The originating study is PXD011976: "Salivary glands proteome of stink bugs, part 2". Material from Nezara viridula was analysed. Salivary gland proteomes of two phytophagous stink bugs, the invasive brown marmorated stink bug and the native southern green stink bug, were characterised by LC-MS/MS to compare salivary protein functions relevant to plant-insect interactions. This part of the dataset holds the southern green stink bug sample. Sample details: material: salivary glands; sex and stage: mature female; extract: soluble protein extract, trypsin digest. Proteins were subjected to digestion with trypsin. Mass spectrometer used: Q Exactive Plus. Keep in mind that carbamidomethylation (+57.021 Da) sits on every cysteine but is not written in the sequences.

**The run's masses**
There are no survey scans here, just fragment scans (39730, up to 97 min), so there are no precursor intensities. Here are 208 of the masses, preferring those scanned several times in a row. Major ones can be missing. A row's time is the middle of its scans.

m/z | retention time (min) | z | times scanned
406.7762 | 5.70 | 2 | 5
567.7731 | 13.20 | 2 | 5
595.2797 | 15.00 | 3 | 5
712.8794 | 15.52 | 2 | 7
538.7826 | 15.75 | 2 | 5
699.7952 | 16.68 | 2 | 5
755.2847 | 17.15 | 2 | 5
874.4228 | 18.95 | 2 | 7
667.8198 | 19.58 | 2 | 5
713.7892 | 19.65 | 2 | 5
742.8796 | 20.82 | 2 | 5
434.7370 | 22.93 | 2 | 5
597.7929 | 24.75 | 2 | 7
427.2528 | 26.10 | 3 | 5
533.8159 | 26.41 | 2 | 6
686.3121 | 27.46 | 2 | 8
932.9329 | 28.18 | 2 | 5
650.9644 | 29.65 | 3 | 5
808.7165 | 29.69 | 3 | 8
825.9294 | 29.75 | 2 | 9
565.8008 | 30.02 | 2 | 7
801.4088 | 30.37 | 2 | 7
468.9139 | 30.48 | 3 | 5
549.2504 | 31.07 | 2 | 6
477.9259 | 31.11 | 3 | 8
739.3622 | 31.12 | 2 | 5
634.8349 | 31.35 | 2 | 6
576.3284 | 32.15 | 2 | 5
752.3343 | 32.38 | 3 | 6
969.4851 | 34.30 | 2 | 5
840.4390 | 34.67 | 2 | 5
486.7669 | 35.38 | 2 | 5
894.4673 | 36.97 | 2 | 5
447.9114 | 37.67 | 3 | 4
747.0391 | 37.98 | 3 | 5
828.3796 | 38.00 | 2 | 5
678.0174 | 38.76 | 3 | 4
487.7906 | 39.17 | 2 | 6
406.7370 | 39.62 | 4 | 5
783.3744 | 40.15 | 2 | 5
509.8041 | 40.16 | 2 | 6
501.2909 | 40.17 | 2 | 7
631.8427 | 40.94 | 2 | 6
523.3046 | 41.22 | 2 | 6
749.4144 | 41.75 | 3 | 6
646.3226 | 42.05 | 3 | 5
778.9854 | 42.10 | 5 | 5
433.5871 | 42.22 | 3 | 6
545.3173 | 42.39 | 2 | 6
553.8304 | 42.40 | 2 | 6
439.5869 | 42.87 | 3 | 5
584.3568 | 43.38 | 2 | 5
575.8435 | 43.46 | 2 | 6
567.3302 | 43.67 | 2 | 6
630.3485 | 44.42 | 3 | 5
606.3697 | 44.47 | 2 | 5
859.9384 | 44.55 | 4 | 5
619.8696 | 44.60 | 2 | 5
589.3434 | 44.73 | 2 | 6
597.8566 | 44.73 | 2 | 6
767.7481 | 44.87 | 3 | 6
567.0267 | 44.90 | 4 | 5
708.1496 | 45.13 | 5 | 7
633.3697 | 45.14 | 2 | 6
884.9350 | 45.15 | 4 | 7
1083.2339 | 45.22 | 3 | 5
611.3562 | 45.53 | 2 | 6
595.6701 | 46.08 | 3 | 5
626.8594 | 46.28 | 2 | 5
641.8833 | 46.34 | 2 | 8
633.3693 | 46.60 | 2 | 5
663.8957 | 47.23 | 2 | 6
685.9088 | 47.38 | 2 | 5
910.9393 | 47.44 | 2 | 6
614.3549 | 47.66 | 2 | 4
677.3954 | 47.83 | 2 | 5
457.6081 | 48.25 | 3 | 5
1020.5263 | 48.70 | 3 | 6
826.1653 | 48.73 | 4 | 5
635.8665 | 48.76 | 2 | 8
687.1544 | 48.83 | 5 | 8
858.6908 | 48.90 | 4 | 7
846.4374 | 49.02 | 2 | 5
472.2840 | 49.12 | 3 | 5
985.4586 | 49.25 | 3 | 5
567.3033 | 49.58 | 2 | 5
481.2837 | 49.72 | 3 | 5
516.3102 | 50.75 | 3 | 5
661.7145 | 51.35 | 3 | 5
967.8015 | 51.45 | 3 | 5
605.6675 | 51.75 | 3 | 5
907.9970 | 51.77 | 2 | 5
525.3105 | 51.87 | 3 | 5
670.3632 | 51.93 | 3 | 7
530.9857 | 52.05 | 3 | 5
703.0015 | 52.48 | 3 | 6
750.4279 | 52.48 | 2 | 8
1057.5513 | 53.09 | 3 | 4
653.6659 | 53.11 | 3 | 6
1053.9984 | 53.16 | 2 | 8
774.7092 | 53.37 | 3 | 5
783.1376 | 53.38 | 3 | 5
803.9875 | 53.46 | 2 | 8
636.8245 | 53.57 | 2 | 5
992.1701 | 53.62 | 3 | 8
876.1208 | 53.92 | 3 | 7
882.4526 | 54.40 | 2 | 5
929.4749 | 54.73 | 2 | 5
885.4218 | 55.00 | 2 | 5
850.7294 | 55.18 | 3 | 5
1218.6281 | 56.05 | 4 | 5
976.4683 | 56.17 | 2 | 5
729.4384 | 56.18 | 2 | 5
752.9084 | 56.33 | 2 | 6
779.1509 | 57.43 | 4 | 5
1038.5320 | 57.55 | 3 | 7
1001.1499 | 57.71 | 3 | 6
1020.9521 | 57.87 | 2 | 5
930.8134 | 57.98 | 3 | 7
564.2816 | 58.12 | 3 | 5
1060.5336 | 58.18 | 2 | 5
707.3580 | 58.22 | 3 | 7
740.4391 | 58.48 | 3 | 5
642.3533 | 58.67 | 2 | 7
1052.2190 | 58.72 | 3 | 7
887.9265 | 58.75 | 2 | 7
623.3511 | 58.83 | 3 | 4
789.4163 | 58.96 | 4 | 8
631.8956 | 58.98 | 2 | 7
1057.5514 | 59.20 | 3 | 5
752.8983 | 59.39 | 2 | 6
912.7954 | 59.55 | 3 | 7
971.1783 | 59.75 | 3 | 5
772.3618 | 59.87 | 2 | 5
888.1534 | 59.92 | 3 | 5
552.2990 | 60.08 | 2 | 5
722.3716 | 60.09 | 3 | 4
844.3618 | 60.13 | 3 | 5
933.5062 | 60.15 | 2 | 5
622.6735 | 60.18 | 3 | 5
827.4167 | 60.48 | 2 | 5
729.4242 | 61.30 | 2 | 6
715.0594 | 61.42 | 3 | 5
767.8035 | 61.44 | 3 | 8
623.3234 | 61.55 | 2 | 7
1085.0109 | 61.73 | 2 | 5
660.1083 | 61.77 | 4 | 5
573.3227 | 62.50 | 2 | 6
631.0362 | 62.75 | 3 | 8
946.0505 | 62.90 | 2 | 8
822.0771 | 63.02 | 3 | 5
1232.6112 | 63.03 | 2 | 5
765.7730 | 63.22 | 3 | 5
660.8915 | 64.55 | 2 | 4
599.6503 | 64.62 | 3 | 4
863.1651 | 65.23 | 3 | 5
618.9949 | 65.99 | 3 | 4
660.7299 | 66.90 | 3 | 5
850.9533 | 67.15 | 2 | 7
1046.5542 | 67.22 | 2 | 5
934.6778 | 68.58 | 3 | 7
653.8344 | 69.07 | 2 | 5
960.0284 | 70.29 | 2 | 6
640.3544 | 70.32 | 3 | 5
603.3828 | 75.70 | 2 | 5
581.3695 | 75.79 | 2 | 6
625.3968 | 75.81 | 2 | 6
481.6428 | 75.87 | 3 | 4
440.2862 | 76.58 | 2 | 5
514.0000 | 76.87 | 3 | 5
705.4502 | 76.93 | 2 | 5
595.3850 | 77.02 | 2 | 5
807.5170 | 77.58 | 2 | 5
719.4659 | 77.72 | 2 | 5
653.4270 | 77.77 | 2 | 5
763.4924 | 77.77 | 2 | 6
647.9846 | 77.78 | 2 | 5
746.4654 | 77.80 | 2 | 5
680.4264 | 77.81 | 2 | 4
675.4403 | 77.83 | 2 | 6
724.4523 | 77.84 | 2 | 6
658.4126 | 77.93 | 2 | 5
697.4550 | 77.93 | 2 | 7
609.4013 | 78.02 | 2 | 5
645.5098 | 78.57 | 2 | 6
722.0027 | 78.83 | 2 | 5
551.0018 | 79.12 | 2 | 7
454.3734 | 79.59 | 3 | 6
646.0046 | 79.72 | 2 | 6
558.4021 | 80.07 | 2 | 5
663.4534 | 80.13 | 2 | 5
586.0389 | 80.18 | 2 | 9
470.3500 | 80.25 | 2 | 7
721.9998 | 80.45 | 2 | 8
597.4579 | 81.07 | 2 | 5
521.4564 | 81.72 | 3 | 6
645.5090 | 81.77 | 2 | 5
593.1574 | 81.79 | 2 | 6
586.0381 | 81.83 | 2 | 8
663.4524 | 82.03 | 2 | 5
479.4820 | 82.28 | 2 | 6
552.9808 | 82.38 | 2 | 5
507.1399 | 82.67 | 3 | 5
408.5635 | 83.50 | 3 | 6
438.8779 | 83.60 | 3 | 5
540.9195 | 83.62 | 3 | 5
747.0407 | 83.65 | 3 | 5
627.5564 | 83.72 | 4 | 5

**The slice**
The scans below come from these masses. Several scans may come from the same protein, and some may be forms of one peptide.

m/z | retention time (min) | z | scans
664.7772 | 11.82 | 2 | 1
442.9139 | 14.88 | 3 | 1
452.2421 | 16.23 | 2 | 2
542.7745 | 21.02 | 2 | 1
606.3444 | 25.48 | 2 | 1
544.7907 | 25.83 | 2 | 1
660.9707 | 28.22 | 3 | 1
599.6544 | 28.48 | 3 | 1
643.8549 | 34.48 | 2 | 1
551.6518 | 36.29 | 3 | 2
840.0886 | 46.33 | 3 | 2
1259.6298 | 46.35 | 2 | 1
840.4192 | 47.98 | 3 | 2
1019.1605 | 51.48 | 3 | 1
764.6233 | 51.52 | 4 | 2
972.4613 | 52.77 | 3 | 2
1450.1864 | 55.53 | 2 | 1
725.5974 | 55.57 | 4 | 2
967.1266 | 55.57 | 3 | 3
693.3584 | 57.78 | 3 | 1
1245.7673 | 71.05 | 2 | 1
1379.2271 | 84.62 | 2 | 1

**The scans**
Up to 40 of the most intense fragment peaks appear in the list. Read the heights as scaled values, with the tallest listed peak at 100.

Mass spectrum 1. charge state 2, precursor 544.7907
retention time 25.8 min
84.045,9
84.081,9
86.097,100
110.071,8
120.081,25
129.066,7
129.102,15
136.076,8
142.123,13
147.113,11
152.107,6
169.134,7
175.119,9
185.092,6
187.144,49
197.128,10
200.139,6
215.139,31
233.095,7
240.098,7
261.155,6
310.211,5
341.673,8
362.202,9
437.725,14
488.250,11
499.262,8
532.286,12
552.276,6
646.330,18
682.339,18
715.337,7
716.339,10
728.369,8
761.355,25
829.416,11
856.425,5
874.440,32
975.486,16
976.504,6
Sequence: LTLDFHTNK
Match probability: 0.99
Fragment annotation:
84.081 imm(K-NH3)
86.097 imm(L/I)
110.071 imm(H)
120.081 imm(F)
129.102 y1-H2O+
147.113 y1+
187.144 a2+
197.128 b2-H2O+
215.139 b2+
261.155 y2+
310.211 b3-H2O+
362.202 y3+
437.725 y7++
488.250 y8++
499.262 y4+
646.330 y5+
761.355 y6+
856.425 y7-H2O+
874.440 y7+
975.486 y8+

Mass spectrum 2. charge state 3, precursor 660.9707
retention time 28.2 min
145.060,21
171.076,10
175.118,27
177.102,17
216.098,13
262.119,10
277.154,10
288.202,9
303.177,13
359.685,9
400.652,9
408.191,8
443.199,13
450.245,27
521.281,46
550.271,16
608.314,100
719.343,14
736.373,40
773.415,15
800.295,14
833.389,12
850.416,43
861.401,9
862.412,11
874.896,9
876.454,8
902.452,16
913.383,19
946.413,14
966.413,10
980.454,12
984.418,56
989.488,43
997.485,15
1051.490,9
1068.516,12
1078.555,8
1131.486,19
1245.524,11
Sequence: SGACGEHTLAFNQSAFQR
Match probability: 0.99
Fragment annotation:
145.060 b2+
175.118 y1+
216.098 b3+
262.119 FN internal
303.177 y2+
359.685 y6-H2O++
400.652 b8++
450.245 y3+
521.281 y4+
608.314 y5+
719.343 y6-NH3+
736.373 y6+
800.295 b8+
833.389 y7-NH3+
850.416 y7+
874.896 y15-NH3++
913.383 b9+
966.413 b10-H2O+
980.454 y8-NH3+
984.418 b10+
997.485 y8+
1051.490 y9-NH3+
1068.516 y9+
1131.486 b11+
1245.524 b12+

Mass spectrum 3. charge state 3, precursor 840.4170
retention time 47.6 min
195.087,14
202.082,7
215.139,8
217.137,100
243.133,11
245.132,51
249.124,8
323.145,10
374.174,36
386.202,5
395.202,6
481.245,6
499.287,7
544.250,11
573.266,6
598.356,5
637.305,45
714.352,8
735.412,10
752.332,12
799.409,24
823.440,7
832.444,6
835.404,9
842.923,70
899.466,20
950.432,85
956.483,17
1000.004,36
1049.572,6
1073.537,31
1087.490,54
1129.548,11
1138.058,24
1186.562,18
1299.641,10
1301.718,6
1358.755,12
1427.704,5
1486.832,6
Sequence: MLEFSNISGLQLVHPTN[+0.9840]QNYGR
Match probability: 0.95
Fragment annotation:
202.082 SN internal
215.139 LE-CO internal
217.137 a2+
243.133 LE internal
245.132 b2+
374.174 b3+
386.202 SGLQ internal
395.202 y3+
544.250 y9++
637.305 y5+
714.352 y12++
752.332 y6+
799.409 y14++
835.404 b7+
842.923 y15++
899.466 y16++
950.432 y8+
956.483 y17++
1000.004 y18++
1073.537 y19++
1087.490 y9+
1129.548 y20-NH3++
1138.058 y20++
1186.562 y10+
1299.641 y11+
1427.704 y12+

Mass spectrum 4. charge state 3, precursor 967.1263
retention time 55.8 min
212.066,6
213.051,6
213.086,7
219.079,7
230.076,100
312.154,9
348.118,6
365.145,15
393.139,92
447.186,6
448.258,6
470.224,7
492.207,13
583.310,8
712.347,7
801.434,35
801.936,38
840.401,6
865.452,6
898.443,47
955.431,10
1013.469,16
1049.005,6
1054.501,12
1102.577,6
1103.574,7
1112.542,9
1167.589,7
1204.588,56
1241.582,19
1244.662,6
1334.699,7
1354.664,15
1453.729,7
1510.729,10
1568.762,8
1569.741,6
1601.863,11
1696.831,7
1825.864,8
Sequence: DNYVPDVSALEQDVIEVDPESHGMLK
Match probability: 0.99
Fragment annotation:
212.066 b2-H2O+
213.051 b2-NH3+
213.086 PD internal
230.076 b2+
312.154 VPD internal
365.145 a3+
393.139 b3+
448.258 y4+
470.224 PDVSA internal
492.207 b4+
583.310 PDVSAL internal
840.401 y15-NH3++
898.443 y8+
1013.469 y9+
1049.005 y19++
1112.542 y10+
1204.588 y22++
1241.582 y11+
1354.664 y12+
1453.729 y13+
1568.762 y14+
1696.831 y15+
1825.864 y16+

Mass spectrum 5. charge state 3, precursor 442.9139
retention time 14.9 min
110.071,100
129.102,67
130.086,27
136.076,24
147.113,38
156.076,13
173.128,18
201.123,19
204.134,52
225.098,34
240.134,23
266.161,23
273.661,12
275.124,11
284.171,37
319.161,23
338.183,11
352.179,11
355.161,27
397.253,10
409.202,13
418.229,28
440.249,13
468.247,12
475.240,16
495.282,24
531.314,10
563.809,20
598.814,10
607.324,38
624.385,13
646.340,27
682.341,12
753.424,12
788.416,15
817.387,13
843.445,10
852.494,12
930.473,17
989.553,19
Sequence: LSHHVENLIHK
Match probability: 0.99
Fragment annotation:
110.071 imm(H)
129.102 y1-H2O+
130.086 y1-NH3+
147.113 y1+
173.128 a2+
201.123 b2+
225.098 SH internal
266.161 y2-H2O+
275.124 HH internal
284.171 y2+
338.183 b3+
352.179 b6++
397.253 y3+
409.202 b7++
475.240 b4+
495.282 y8++
563.809 y9++
598.814 y10-NH3++
607.324 y10++
624.385 y5+
753.424 y6+
817.387 b7+
852.494 y7+
930.473 b8+
989.553 y8+

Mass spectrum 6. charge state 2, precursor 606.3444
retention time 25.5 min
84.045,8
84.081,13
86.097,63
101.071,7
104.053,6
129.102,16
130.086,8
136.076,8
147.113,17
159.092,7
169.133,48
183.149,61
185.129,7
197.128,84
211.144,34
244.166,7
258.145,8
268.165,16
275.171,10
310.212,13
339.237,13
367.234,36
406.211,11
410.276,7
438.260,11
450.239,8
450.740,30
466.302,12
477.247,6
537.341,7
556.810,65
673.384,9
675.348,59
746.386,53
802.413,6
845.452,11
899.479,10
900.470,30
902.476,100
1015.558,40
Sequence: VPIGVAPTAMQK
Match probability: 0.99
Fragment annotation:
84.045 imm(Q-NH3)
84.081 imm(K-NH3)
86.097 imm(L/I)
101.071 imm(Q)
104.053 imm(M)
129.102 y1-H2O+
130.086 y1-NH3+
147.113 y1+
169.133 a2+
183.149 PI-CO internal
197.128 b2+
211.144 PI internal
258.145 y2-NH3+
268.165 PIG internal
275.171 y2+
310.212 b3+
339.237 a4+
367.234 b4+
406.211 y3+
466.302 b5+
477.247 y4+
537.341 b6+
556.810 y11++
675.348 y6+
746.386 y7+
845.452 y8+
902.476 y9+
1015.558 y10+

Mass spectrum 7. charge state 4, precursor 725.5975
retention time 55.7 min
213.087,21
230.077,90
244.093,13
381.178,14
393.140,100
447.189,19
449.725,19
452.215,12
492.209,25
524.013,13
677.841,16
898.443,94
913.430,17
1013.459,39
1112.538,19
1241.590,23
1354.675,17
The same neutral mass as scan 4, at another charge and at about the same time. Shared peaks include that scan's b2+, b3+, b4+, y8+, y9+, y10+, y11+ and y12+.
Sequence: DNYVPDVSALEQDVIEVDPESHGMLK
Match probability: 0.90
Fragment annotation:
213.087 PD internal
230.077 b2+
244.093 QD internal
393.140 b3+
449.725 y8++
492.209 b4+
677.841 y12++
898.443 y8+
913.430 y16++
1013.459 y9+
1112.538 y10+
1241.590 y11+
1354.675 y12+

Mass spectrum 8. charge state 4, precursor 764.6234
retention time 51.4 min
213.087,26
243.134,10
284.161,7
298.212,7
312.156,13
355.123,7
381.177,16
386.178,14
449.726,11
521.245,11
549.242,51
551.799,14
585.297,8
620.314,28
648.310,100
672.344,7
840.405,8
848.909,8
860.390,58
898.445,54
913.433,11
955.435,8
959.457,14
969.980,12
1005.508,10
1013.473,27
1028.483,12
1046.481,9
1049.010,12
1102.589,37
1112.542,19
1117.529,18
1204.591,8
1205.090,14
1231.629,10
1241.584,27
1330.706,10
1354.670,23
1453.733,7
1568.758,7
Against scan 7, this peptide measures about 156.10 Da heavier. The peaks in common include that scan's y8+, y8++, y9+, y10+, y11+, y12+ and y16++. Moved by the same mass: that scan's b2+ to 386.178 (b3+ here), b3+ to 549.242 (b4+ here), b4+ to 648.310 (b5+ here).
Sequence: RDNYVPDVSALEQDVIEVDPESHGMLK
Match probability: 0.99
Fragment annotation:
213.087 PD internal
243.134 LE internal
312.156 VPD internal
386.178 b3+
449.726 y8++
521.245 a4+
549.242 b4+
620.314 a5+
648.310 b5+
672.344 y6+
840.405 y15-NH3++
848.909 y15++
860.390 b7+
898.445 y8+
913.433 y16++
959.457 b8+
969.980 y17++
1005.508 y18++
1013.473 y9+
1028.483 b9-H2O+
1046.481 b9+
1049.010 y19++
1112.542 y10+
1117.529 b10+
1204.591 y22++
1205.090 y22++ iso1
1241.584 y11+
1354.670 y12+
1453.733 y13+
1568.758 y14+
Probable second peptide in the scan: VVVEPLELAQEFR (2+, m/z 764.92): b3+ 298.212, y9+ 1102.589, y10+ 1231.629, y11+ 1330.706

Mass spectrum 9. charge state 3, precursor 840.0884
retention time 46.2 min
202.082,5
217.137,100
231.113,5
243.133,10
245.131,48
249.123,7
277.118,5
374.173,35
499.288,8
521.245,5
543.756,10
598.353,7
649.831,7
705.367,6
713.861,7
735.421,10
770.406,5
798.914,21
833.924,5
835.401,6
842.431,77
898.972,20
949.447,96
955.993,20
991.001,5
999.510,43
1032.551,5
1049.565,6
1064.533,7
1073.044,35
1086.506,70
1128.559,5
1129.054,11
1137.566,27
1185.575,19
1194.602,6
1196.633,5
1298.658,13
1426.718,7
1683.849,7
Relative to scan 3, this peptide measures about 0.99 Da lighter. Shared peaks include scan 3's b2+, b3+ and b7+. Shifted by that mass, divided by the ion's charge: that scan's y8+ to 949.447, y9+ to 1086.506, y9++ to 543.756, y10+ to 1185.575, y11+ to 1298.658.
Sequence: MLEFSNISGLQLVHPTNQNYGR
Match probability: 0.99
Fragment annotation:
202.082 SN internal
217.137 a2+
243.133 LE internal
245.131 b2+
249.123 EF-CO internal
277.118 EF internal
374.173 b3+
521.245 b4+
543.756 y9++
649.831 y11++
713.861 y12++
770.406 y13++
798.914 y14++
835.401 b7+
842.431 y15++
898.972 y16++
949.447 y8+
955.993 y17++
991.001 y18-NH3++
999.510 y18++
1064.533 y19-NH3++
1073.044 y19++
1086.506 y9+
1128.559 y20-H2O++
1129.054 y20-NH3++
1137.566 y20++
1185.575 y10+
1298.658 y11+
1426.718 y12+
1683.849 y15+

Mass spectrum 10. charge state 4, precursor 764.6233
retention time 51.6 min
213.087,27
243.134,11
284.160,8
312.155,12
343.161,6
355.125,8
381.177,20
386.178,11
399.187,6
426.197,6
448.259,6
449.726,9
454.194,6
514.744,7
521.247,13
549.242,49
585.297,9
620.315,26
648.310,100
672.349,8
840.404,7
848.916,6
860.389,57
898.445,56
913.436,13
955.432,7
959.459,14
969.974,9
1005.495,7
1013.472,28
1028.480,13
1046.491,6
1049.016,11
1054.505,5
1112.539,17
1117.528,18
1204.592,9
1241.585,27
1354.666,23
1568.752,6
Same precursor as scan 8 and at about the same time. Shared peaks include that scan's y12+, y14+, y15++, y16++, y17++, y18++, y19++ and y22++.
Sequence: RDNYVPDVSALEQDVIEVDPESHGMLK
Match probability: 0.99
Fragment annotation:
213.087 PD internal
243.134 LE internal
312.155 VPD internal
343.161 QDV internal
386.178 b3+
399.187 PDVS internal
448.259 y4+
449.726 y8++
514.744 b9-H2O++
521.247 a4+
549.242 b4+
620.315 a5+
648.310 b5+
672.349 y6+
840.404 y15-NH3++
848.916 y15++
860.389 b7+
898.445 y8+
913.436 y16++
959.459 b8+
969.974 y17++
1005.495 y18++
1013.472 y9+
1028.480 b9-H2O+
1046.491 b9+
1049.016 y19++
1112.539 y10+
1117.528 b10+
1204.592 y22++
1241.585 y11+
1354.666 y12+
1568.752 y14+

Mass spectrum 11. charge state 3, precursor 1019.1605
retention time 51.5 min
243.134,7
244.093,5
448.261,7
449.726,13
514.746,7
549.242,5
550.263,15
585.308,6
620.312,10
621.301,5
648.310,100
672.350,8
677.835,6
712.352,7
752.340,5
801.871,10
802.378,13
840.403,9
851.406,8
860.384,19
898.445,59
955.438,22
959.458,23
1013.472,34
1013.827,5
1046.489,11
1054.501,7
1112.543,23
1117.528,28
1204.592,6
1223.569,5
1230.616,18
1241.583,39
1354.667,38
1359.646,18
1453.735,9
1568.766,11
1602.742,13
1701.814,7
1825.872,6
Same neutral mass as scan 10, in a different charge state and at about the same time. The peaks in common include scan 10's y8+, y8++, y9+, y10+, y11+, y12+, y14+ and y22++.
Sequence: RDNYVPDVSALEQDVIEVDPESHGMLK
Match probability: 0.99
Fragment annotation:
243.134 LE internal
244.093 QD internal
448.261 y4+
449.726 y8++
514.746 b9-H2O++
549.242 b4+
550.263 b10-H2O++
620.312 a5+
621.301 y11++
648.310 b5+
672.350 y6+
677.835 y12++
801.871 b14++
802.378 b14++ iso1
840.403 y15-NH3++
851.406 b15++
860.384 b7+
898.445 y8+
959.458 b8+
1013.472 y9+
1046.489 b9+
1112.543 y10+
1117.528 b10+
1204.592 y22++
1223.569 y11-H2O+
1230.616 b11+
1241.583 y11+
1354.667 y12+
1359.646 b12+
1453.735 y13+
1568.766 y14+
1602.742 b14+
1701.814 b15+
1825.872 y16+

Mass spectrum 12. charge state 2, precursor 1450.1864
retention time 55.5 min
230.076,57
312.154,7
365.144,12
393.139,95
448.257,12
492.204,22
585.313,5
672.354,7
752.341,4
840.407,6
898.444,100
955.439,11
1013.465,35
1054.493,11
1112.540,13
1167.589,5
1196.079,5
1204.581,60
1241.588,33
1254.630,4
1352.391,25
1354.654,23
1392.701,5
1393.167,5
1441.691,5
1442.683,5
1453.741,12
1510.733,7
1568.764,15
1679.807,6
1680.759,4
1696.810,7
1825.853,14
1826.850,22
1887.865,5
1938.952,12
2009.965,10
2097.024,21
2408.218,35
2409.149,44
Same neutral mass as scan 4, in a different charge state and at about the same time. Recurring here: scan 4's y10+, y11+, y12+, y13+, y14+, y15+, y16+ and y22++.
Sequence: DNYVPDVSALEQDVIEVDPESHGMLK
Match probability: 0.99
Fragment annotation:
230.076 b2+
312.154 VPD internal
365.144 a3+
393.139 b3+
448.257 y4+
492.204 b4+
585.313 y5+
672.354 y6+
840.407 y15-NH3++
898.444 y8+
1013.465 y9+
1112.540 y10+
1196.079 y22-NH3++
1204.581 y22++
1241.588 y11+
1354.654 y12+
1441.691 precursor-NH3++
1453.741 y13+
1568.764 y14+
1679.807 y15-NH3+
1696.810 y15+
1825.853 y16+
1826.850 y16+ iso1
1938.952 y17+
2009.965 y18+
2097.024 y19+

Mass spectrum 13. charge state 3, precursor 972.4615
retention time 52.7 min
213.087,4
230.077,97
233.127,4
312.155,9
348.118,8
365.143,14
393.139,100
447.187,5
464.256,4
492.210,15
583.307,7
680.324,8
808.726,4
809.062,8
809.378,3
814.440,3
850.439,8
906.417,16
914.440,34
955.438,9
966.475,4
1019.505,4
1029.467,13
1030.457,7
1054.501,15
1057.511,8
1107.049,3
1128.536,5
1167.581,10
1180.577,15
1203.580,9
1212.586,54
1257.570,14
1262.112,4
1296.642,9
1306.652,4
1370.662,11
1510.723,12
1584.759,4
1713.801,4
Compared with scan 7, the neutral mass is about 16.00 Da heavier. Shared peaks include that scan's b2+, b3+ and b4+. Moved by the same mass: that scan's y8+ to 914.440, y9+ to 1029.467, y10+ to 1128.536, y11+ to 1257.570, y12+ to 1370.662.
Sequence: DNYVPDVSALEQDVIEVDPESHGM[+15.9949]LK
Match probability: 0.90
Fragment annotation:
213.087 PD internal
230.077 b2+
312.155 VPD internal
365.143 a3+
393.139 b3+
464.256 y4+
492.210 b4+
583.307 PDVSAL internal
850.439 y8-CH4SO+
914.440 y8+
1029.467 y9+
1128.536 y10+
1180.577 y22-CH4SO++
1203.580 y22-H2O++
1212.586 y22++
1257.570 y11+
1262.112 y23++
1370.662 y12+
1584.759 y14+

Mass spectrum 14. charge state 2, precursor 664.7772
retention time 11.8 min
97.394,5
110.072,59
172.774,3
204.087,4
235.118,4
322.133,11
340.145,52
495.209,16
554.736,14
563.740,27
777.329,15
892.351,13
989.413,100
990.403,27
Sequence: MAHPDGECANAR
Match probability: 0.90
Fragment annotation:
110.072 imm(H)
235.118 HP internal
322.133 b3-H2O+
340.145 b3+
495.209 y9++
554.736 y10-H2O++
563.740 y10++
777.329 y7+
892.351 y8+
989.413 y9+

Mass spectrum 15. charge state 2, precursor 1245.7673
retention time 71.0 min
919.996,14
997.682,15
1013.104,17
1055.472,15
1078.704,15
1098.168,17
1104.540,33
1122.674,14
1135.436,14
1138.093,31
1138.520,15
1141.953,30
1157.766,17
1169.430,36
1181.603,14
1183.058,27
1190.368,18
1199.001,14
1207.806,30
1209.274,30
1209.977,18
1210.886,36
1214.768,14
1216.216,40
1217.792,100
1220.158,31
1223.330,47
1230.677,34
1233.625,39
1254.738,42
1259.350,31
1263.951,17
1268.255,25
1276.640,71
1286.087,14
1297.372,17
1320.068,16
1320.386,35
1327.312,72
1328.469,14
Sequence: no confident match

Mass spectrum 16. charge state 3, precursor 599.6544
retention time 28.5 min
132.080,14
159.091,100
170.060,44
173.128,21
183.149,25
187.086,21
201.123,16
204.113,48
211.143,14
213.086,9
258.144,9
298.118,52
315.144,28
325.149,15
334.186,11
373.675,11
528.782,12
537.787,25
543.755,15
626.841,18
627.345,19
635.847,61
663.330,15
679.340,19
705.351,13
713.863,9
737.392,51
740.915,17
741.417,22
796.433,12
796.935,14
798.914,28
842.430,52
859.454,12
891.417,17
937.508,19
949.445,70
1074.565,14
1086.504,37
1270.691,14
Against scan 9, the neutral mass is about 721.30 Da lighter. Recurring here: that scan's y8+, y9+, y9++, y12++, y14++ and y15++.
Sequence: ISGLQLVHPTNQNYGR
Match probability: 0.85
Fragment annotation:
173.128 a2+
201.123 b2+
258.144 b3+
334.186 VHP internal
543.755 y9++
635.847 b12-H2O++
705.351 y12-NH3++
713.863 y12++
798.914 y14++
842.430 y15++
949.445 y8+
1086.504 y9+
1270.691 b12-H2O+

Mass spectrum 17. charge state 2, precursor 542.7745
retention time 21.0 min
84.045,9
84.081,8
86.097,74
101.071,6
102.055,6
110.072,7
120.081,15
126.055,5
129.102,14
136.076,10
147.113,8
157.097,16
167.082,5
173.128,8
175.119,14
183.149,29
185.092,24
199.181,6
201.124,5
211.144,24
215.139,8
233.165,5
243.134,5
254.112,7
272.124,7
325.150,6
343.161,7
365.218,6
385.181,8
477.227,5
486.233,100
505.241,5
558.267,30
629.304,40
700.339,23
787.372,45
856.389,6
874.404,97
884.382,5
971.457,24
Sequence: LPSSAAGYYR
Match probability: 0.99
Fragment annotation:
86.097 imm(L/I)
136.076 imm(Y)
157.097 PS-CO internal
167.082 PS-H2O internal
175.119 y1+
183.149 a2+
185.092 PS internal
211.144 b2+
254.112 PSS-H2O internal
272.124 PSS internal
343.161 PSSA internal
385.181 y7-H2O++
477.227 y9-H2O++
486.233 y9++
558.267 y4+
629.304 y5+
700.339 y6+
787.372 y7+
856.389 y8-H2O+
874.404 y8+
971.457 y9+

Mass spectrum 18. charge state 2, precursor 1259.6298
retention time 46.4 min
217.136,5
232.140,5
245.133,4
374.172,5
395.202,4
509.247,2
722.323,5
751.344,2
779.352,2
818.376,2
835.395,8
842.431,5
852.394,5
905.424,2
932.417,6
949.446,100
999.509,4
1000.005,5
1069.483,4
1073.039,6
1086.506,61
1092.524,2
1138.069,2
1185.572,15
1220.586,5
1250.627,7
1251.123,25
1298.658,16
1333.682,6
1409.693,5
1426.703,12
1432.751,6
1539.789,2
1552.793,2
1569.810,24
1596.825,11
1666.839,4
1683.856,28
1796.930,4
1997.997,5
Same neutral mass as scan 9, at another charge and at about the same time. Recurring here: scan 9's y9+, y10+, y11+, y12+, y15+, y15++, y18++ and y19++.
Sequence: MLEFSNISGLQLVHPTNQNYGR
Match probability: 0.99
Fragment annotation:
217.136 a2+
232.140 y2+
245.133 b2+
374.172 b3+
395.202 y3+
509.247 y4+
722.323 b6+
751.344 y6+
818.376 b7-NH3+
835.395 b7+
842.431 y15++
852.394 y7+
932.417 y8-NH3+
949.446 y8+
999.509 y18++
1000.005 y18++ iso1
1069.483 y9-NH3+
1073.039 y19++
1086.506 y9+
1092.524 b10+
1185.572 y10+
1220.586 b11+
1250.627 precursor-H2O++
1251.123 precursor-NH3++
1298.658 y11+
1333.682 b12+
1409.693 y12-NH3+
1426.703 y12+
1432.751 b13+
1539.789 y13+
1552.793 b14-NH3+
1569.810 b14+
1596.825 y14+
1666.839 b15+
1683.856 y15+
1796.930 y16+
1997.997 y18+

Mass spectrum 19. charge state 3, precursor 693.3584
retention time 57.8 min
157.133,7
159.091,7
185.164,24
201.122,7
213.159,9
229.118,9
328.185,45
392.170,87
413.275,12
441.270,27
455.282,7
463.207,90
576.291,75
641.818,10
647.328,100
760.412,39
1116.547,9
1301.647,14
Sequence: VLDILGNEFDTTLALAGCR
Match probability: 0.99
Fragment annotation:
185.164 a2+
201.122 LD-CO internal
213.159 b2+
229.118 LD internal
328.185 b3+
392.170 y3+
413.275 a4+
441.270 b4+
455.282 LDIL internal
463.207 y4+
576.291 y5+
647.328 y6+
760.412 y7+
1116.547 b10+

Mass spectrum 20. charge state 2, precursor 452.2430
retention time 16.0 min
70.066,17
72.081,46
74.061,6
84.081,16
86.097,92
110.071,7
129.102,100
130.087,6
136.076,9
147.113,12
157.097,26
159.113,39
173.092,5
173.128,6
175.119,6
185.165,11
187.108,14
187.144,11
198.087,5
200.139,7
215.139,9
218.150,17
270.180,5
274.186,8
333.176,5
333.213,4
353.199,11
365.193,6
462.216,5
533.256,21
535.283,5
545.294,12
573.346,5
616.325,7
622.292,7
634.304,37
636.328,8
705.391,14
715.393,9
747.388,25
Sequence: GVLTAEDAK
Match probability: 0.99
Fragment annotation:
72.081 imm(V)
74.061 imm(T)
84.081 imm(K-NH3)
86.097 imm(L/I)
129.102 a2+
130.087 y1-NH3+
147.113 y1+
157.097 b2+
173.092 TA internal
187.144 LT-CO internal
200.139 y2-H2O+
215.139 LT internal
218.150 y2+
270.180 b3+
333.176 y3+
365.193 y7-H2O++
462.216 y4+
533.256 y5+
634.304 y6+
747.388 y7+

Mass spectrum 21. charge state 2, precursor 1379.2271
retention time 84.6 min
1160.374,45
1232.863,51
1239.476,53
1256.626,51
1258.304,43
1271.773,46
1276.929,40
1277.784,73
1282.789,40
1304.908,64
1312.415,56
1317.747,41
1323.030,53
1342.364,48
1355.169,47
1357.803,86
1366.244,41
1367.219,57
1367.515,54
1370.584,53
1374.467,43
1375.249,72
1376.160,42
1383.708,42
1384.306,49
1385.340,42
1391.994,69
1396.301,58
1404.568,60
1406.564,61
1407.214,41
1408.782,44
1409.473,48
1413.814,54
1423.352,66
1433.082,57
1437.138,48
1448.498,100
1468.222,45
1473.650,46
Sequence: no reliable match

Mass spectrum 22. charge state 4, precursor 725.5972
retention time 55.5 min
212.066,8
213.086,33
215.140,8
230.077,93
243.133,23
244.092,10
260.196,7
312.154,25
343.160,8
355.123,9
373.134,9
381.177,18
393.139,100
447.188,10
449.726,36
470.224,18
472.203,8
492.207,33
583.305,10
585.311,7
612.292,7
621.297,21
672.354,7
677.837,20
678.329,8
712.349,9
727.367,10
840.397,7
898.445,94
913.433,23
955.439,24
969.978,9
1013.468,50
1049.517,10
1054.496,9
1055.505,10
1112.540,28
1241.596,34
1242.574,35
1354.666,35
The same precursor as scan 7 and at about the same time. The peaks in common include scan 7's b4+, y8+, y8++, y9+, y10+, y12+, y12++ and y16++.
Sequence: DNYVPDVSALEQDVIEVDPESHGMLK
Match probability: 0.99
Fragment annotation:
212.066 b2-H2O+
213.086 PD internal
215.140 LE-CO internal
230.077 b2+
243.133 LE internal
244.092 QD internal
260.196 y2+
312.154 VPD internal
343.160 QDV internal
355.123 EQD-H2O internal
373.134 EQD internal
393.139 b3+
449.726 y8++
470.224 PDVSA internal
472.203 EQDV internal
492.207 b4+
583.305 PDVSAL internal
585.311 y5+
612.292 y11-H2O++
621.297 y11++
672.354 y6+
677.837 y12++
727.367 y13++
840.397 y15-NH3++
898.445 y8+
913.433 y16++
969.978 y17++
1013.468 y9+
1112.540 y10+
1354.666 y12+

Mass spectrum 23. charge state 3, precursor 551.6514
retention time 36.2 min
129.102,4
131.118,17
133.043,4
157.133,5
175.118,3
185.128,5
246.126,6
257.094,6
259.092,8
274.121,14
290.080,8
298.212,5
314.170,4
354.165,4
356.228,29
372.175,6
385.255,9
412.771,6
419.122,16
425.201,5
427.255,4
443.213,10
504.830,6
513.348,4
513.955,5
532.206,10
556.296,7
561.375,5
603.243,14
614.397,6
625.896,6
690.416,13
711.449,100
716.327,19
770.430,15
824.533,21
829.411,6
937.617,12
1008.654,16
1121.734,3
Sequence: ICEEIAIIPTKPLR
Match probability: 0.99
Fragment annotation:
133.043 imm(C(cam))
157.133 IA-CO internal
175.118 y1+
185.128 IA internal
246.126 a2+
259.092 EE internal
274.121 b2+
290.080 CE internal
298.212 IAI internal
314.170 EIA internal
354.165 EEI-H2O internal
356.228 y6++
372.175 EEI internal
385.255 y3+
412.771 y7++
419.122 CEE internal
427.255 EIAI internal
443.213 EEIA internal
504.830 y9++
513.348 y4+
513.955 y13+++
532.206 b4+
561.375 y10++
614.397 y5+
625.896 y11++
690.416 y12++
711.449 y6+
716.327 b6+
770.430 y13++
824.533 y7+
829.411 b7+
937.617 y8+
1008.654 y9+
1121.734 y10+

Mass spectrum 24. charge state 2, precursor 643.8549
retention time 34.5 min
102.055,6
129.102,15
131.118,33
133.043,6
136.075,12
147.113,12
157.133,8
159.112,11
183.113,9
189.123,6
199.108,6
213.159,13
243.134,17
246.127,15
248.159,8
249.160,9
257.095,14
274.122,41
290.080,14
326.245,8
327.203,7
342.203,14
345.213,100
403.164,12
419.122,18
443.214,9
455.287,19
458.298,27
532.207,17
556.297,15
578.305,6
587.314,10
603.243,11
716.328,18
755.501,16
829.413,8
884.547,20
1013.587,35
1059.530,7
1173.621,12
Relative to scan 23, this peptide measures about 366.24 Da lighter. The peaks in common include scan 23's b2+, b4+, b6+ and b7+. Moved by the same mass: scan 23's y4+ to 147.113 (y1+ here), y5+ to 248.159 (y2+ here), y6+ to 345.213 (y3+ here), y7+ to 458.298 (y4+ here), y10+ to 755.501 (y7+ here).
Sequence: ICEEIAIIPTK
Match probability: 0.99
Fragment annotation:
102.055 imm(E)
129.102 y1-H2O+
133.043 imm(C(cam))
147.113 y1+
199.108 PT internal
243.134 EI internal
246.127 a2+
248.159 y2+
274.122 b2+
290.080 CE internal
327.203 y3-H2O+
345.213 y3+
403.164 b3+
419.122 CEE internal
443.214 EEIA internal
458.298 y4+
532.207 b4+
578.305 y10-H2O++
587.314 y10++
716.328 b6+
755.501 y7+
829.413 b7+
884.547 y8+
1013.587 y9+
1173.621 y10+

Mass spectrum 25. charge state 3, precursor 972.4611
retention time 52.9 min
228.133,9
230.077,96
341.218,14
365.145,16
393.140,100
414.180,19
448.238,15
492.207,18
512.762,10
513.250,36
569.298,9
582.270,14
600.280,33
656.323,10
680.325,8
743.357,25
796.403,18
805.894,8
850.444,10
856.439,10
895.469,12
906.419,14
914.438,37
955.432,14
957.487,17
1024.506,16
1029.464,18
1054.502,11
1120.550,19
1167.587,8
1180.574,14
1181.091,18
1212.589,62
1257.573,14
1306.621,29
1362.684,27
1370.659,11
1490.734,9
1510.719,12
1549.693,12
Same precursor as scan 13 and at about the same time. Recurring here: that scan's b2+, b3+, b4+, y8+, y9+, y11+, y12+ and y22++.
Sequence: DNYVPDVSALEQDVIEVDPESHGM[+15.9949]LK
Match probability: 0.90
Fragment annotation:
230.077 b2+
365.145 a3+
393.140 b3+
492.207 b4+
850.444 y8-CH4SO+
914.438 y8+
1029.464 y9+
1180.574 y22-CH4SO++
1212.589 y22++
1257.573 y11+
1370.659 y12+

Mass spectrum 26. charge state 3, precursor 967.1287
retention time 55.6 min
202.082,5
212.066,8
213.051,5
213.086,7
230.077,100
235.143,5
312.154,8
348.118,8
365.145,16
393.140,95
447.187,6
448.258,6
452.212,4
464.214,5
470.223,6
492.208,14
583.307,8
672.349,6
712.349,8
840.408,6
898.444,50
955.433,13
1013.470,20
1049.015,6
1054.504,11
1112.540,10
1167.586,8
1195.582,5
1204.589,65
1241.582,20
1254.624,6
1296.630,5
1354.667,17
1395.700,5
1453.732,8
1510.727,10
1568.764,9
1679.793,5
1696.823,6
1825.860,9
The same neutral mass as scan 7, at another charge and at about the same time. Shared peaks include scan 7's b2+, b3+, b4+, y8+, y9+, y10+, y11+ and y12+.
Sequence: DNYVPDVSALEQDVIEVDPESHGMLK
Match probability: 0.99
Fragment annotation:
202.082 a2+
212.066 b2-H2O+
213.051 b2-NH3+
213.086 PD internal
230.077 b2+
312.154 VPD internal
365.145 a3+
393.140 b3+
448.258 y4+
464.214 a4+
470.223 PDVSA internal
492.208 b4+
583.307 PDVSAL internal
672.349 y6+
840.408 y15-NH3++
898.444 y8+
1013.470 y9+
1049.015 y19++
1112.540 y10+
1195.582 y22-H2O++
1204.589 y22++
1241.582 y11+
1354.667 y12+
1453.732 y13+
1568.764 y14+
1679.793 y15-NH3+
1696.823 y15+
1825.860 y16+

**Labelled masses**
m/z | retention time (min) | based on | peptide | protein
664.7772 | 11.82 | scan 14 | MAHPDGECANAR | (S)-2-hydroxy-acid oxidase (A0A9P0MW99)
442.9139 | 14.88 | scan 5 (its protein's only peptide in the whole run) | LSHHVENLIHK | C3H1-type domain-containing protein (A0A9P0HAM3) (rests on one peptide)
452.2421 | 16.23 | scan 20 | GVLTAEDAK | (S)-2-hydroxy-acid oxidase (A0A9P0MW99)
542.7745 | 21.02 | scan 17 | LPSSAAGYYR | (S)-2-hydroxy-acid oxidase (A0A9P0MW99)
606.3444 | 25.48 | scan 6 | VPIGVAPTAMQK | (S)-2-hydroxy-acid oxidase (A0A9P0MW99)
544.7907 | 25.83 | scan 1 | LTLDFHTNK | Small ribosomal subunit protein eS17 (A0A9P0HI93)
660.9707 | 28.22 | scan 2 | SGACGEHTLAFNQSAFQR | (S)-2-hydroxy-acid oxidase (A0A9P0MW99)
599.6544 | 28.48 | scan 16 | ISGLQLVHPTNQNYGR | Small ribosomal subunit protein eS17 (A0A9P0HI93)
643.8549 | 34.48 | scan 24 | ICEEIAIIPTK | Small ribosomal subunit protein eS17 (A0A9P0HI93)
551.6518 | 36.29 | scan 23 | ICEEIAIIPTKPLR | Small ribosomal subunit protein eS17 (A0A9P0HI93)
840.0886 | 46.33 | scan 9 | MLEFSNISGLQLVHPTNQNYGR | Small ribosomal subunit protein eS17 (A0A9P0HI93)
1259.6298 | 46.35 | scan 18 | MLEFSNISGLQLVHPTNQNYGR | Small ribosomal subunit protein eS17 (A0A9P0HI93)
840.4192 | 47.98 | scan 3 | MLEFSNISGLQLVHPTN[+0.9840]QNYGR | Small ribosomal subunit protein eS17 (A0A9P0HI93)
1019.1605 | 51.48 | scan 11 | RDNYVPDVSALEQDVIEVDPESHGMLK | Small ribosomal subunit protein eS17 (A0A9P0HI93)
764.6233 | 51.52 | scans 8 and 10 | RDNYVPDVSALEQDVIEVDPESHGMLK | Small ribosomal subunit protein eS17 (A0A9P0HI93)
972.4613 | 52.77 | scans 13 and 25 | DNYVPDVSALEQDVIEVDPESHGM[+15.9949]LK | Small ribosomal subunit protein eS17 (A0A9P0HI93)
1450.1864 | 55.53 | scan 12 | DNYVPDVSALEQDVIEVDPESHGMLK | Small ribosomal subunit protein eS17 (A0A9P0HI93)
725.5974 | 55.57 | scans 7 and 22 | DNYVPDVSALEQDVIEVDPESHGMLK | Small ribosomal subunit protein eS17 (A0A9P0HI93)
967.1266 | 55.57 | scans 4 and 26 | DNYVPDVSALEQDVIEVDPESHGMLK | Small ribosomal subunit protein eS17 (A0A9P0HI93)
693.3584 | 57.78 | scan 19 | VLDILGNEFDTTLALAGCR | (S)-2-hydroxy-acid oxidase (A0A9P0MW99)
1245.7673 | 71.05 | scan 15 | unknown | -
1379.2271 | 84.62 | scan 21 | unknown | -

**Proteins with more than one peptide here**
- Scans 1, 3, 4, 7, 8, 9, 10, 11, 12, 13, 16, 18, 22, 23, 24, 25 and 26: 7 peptides of Small ribosomal subunit protein eS17 (NEZAVI_LOCUS11245, A0A9P0HI93). These scans cover residues 24-32, 34-47 and 81-129 of its 131 residues.
- Scans 2, 6, 14, 17, 19 and 20: 6 peptides of (S)-2-hydroxy-acid oxidase (NEZAVI_LOCUS14575, A0A9P0MW99). These scans cover residues 22-49, 76-99, 238-246 and 333-351 of its 370 residues.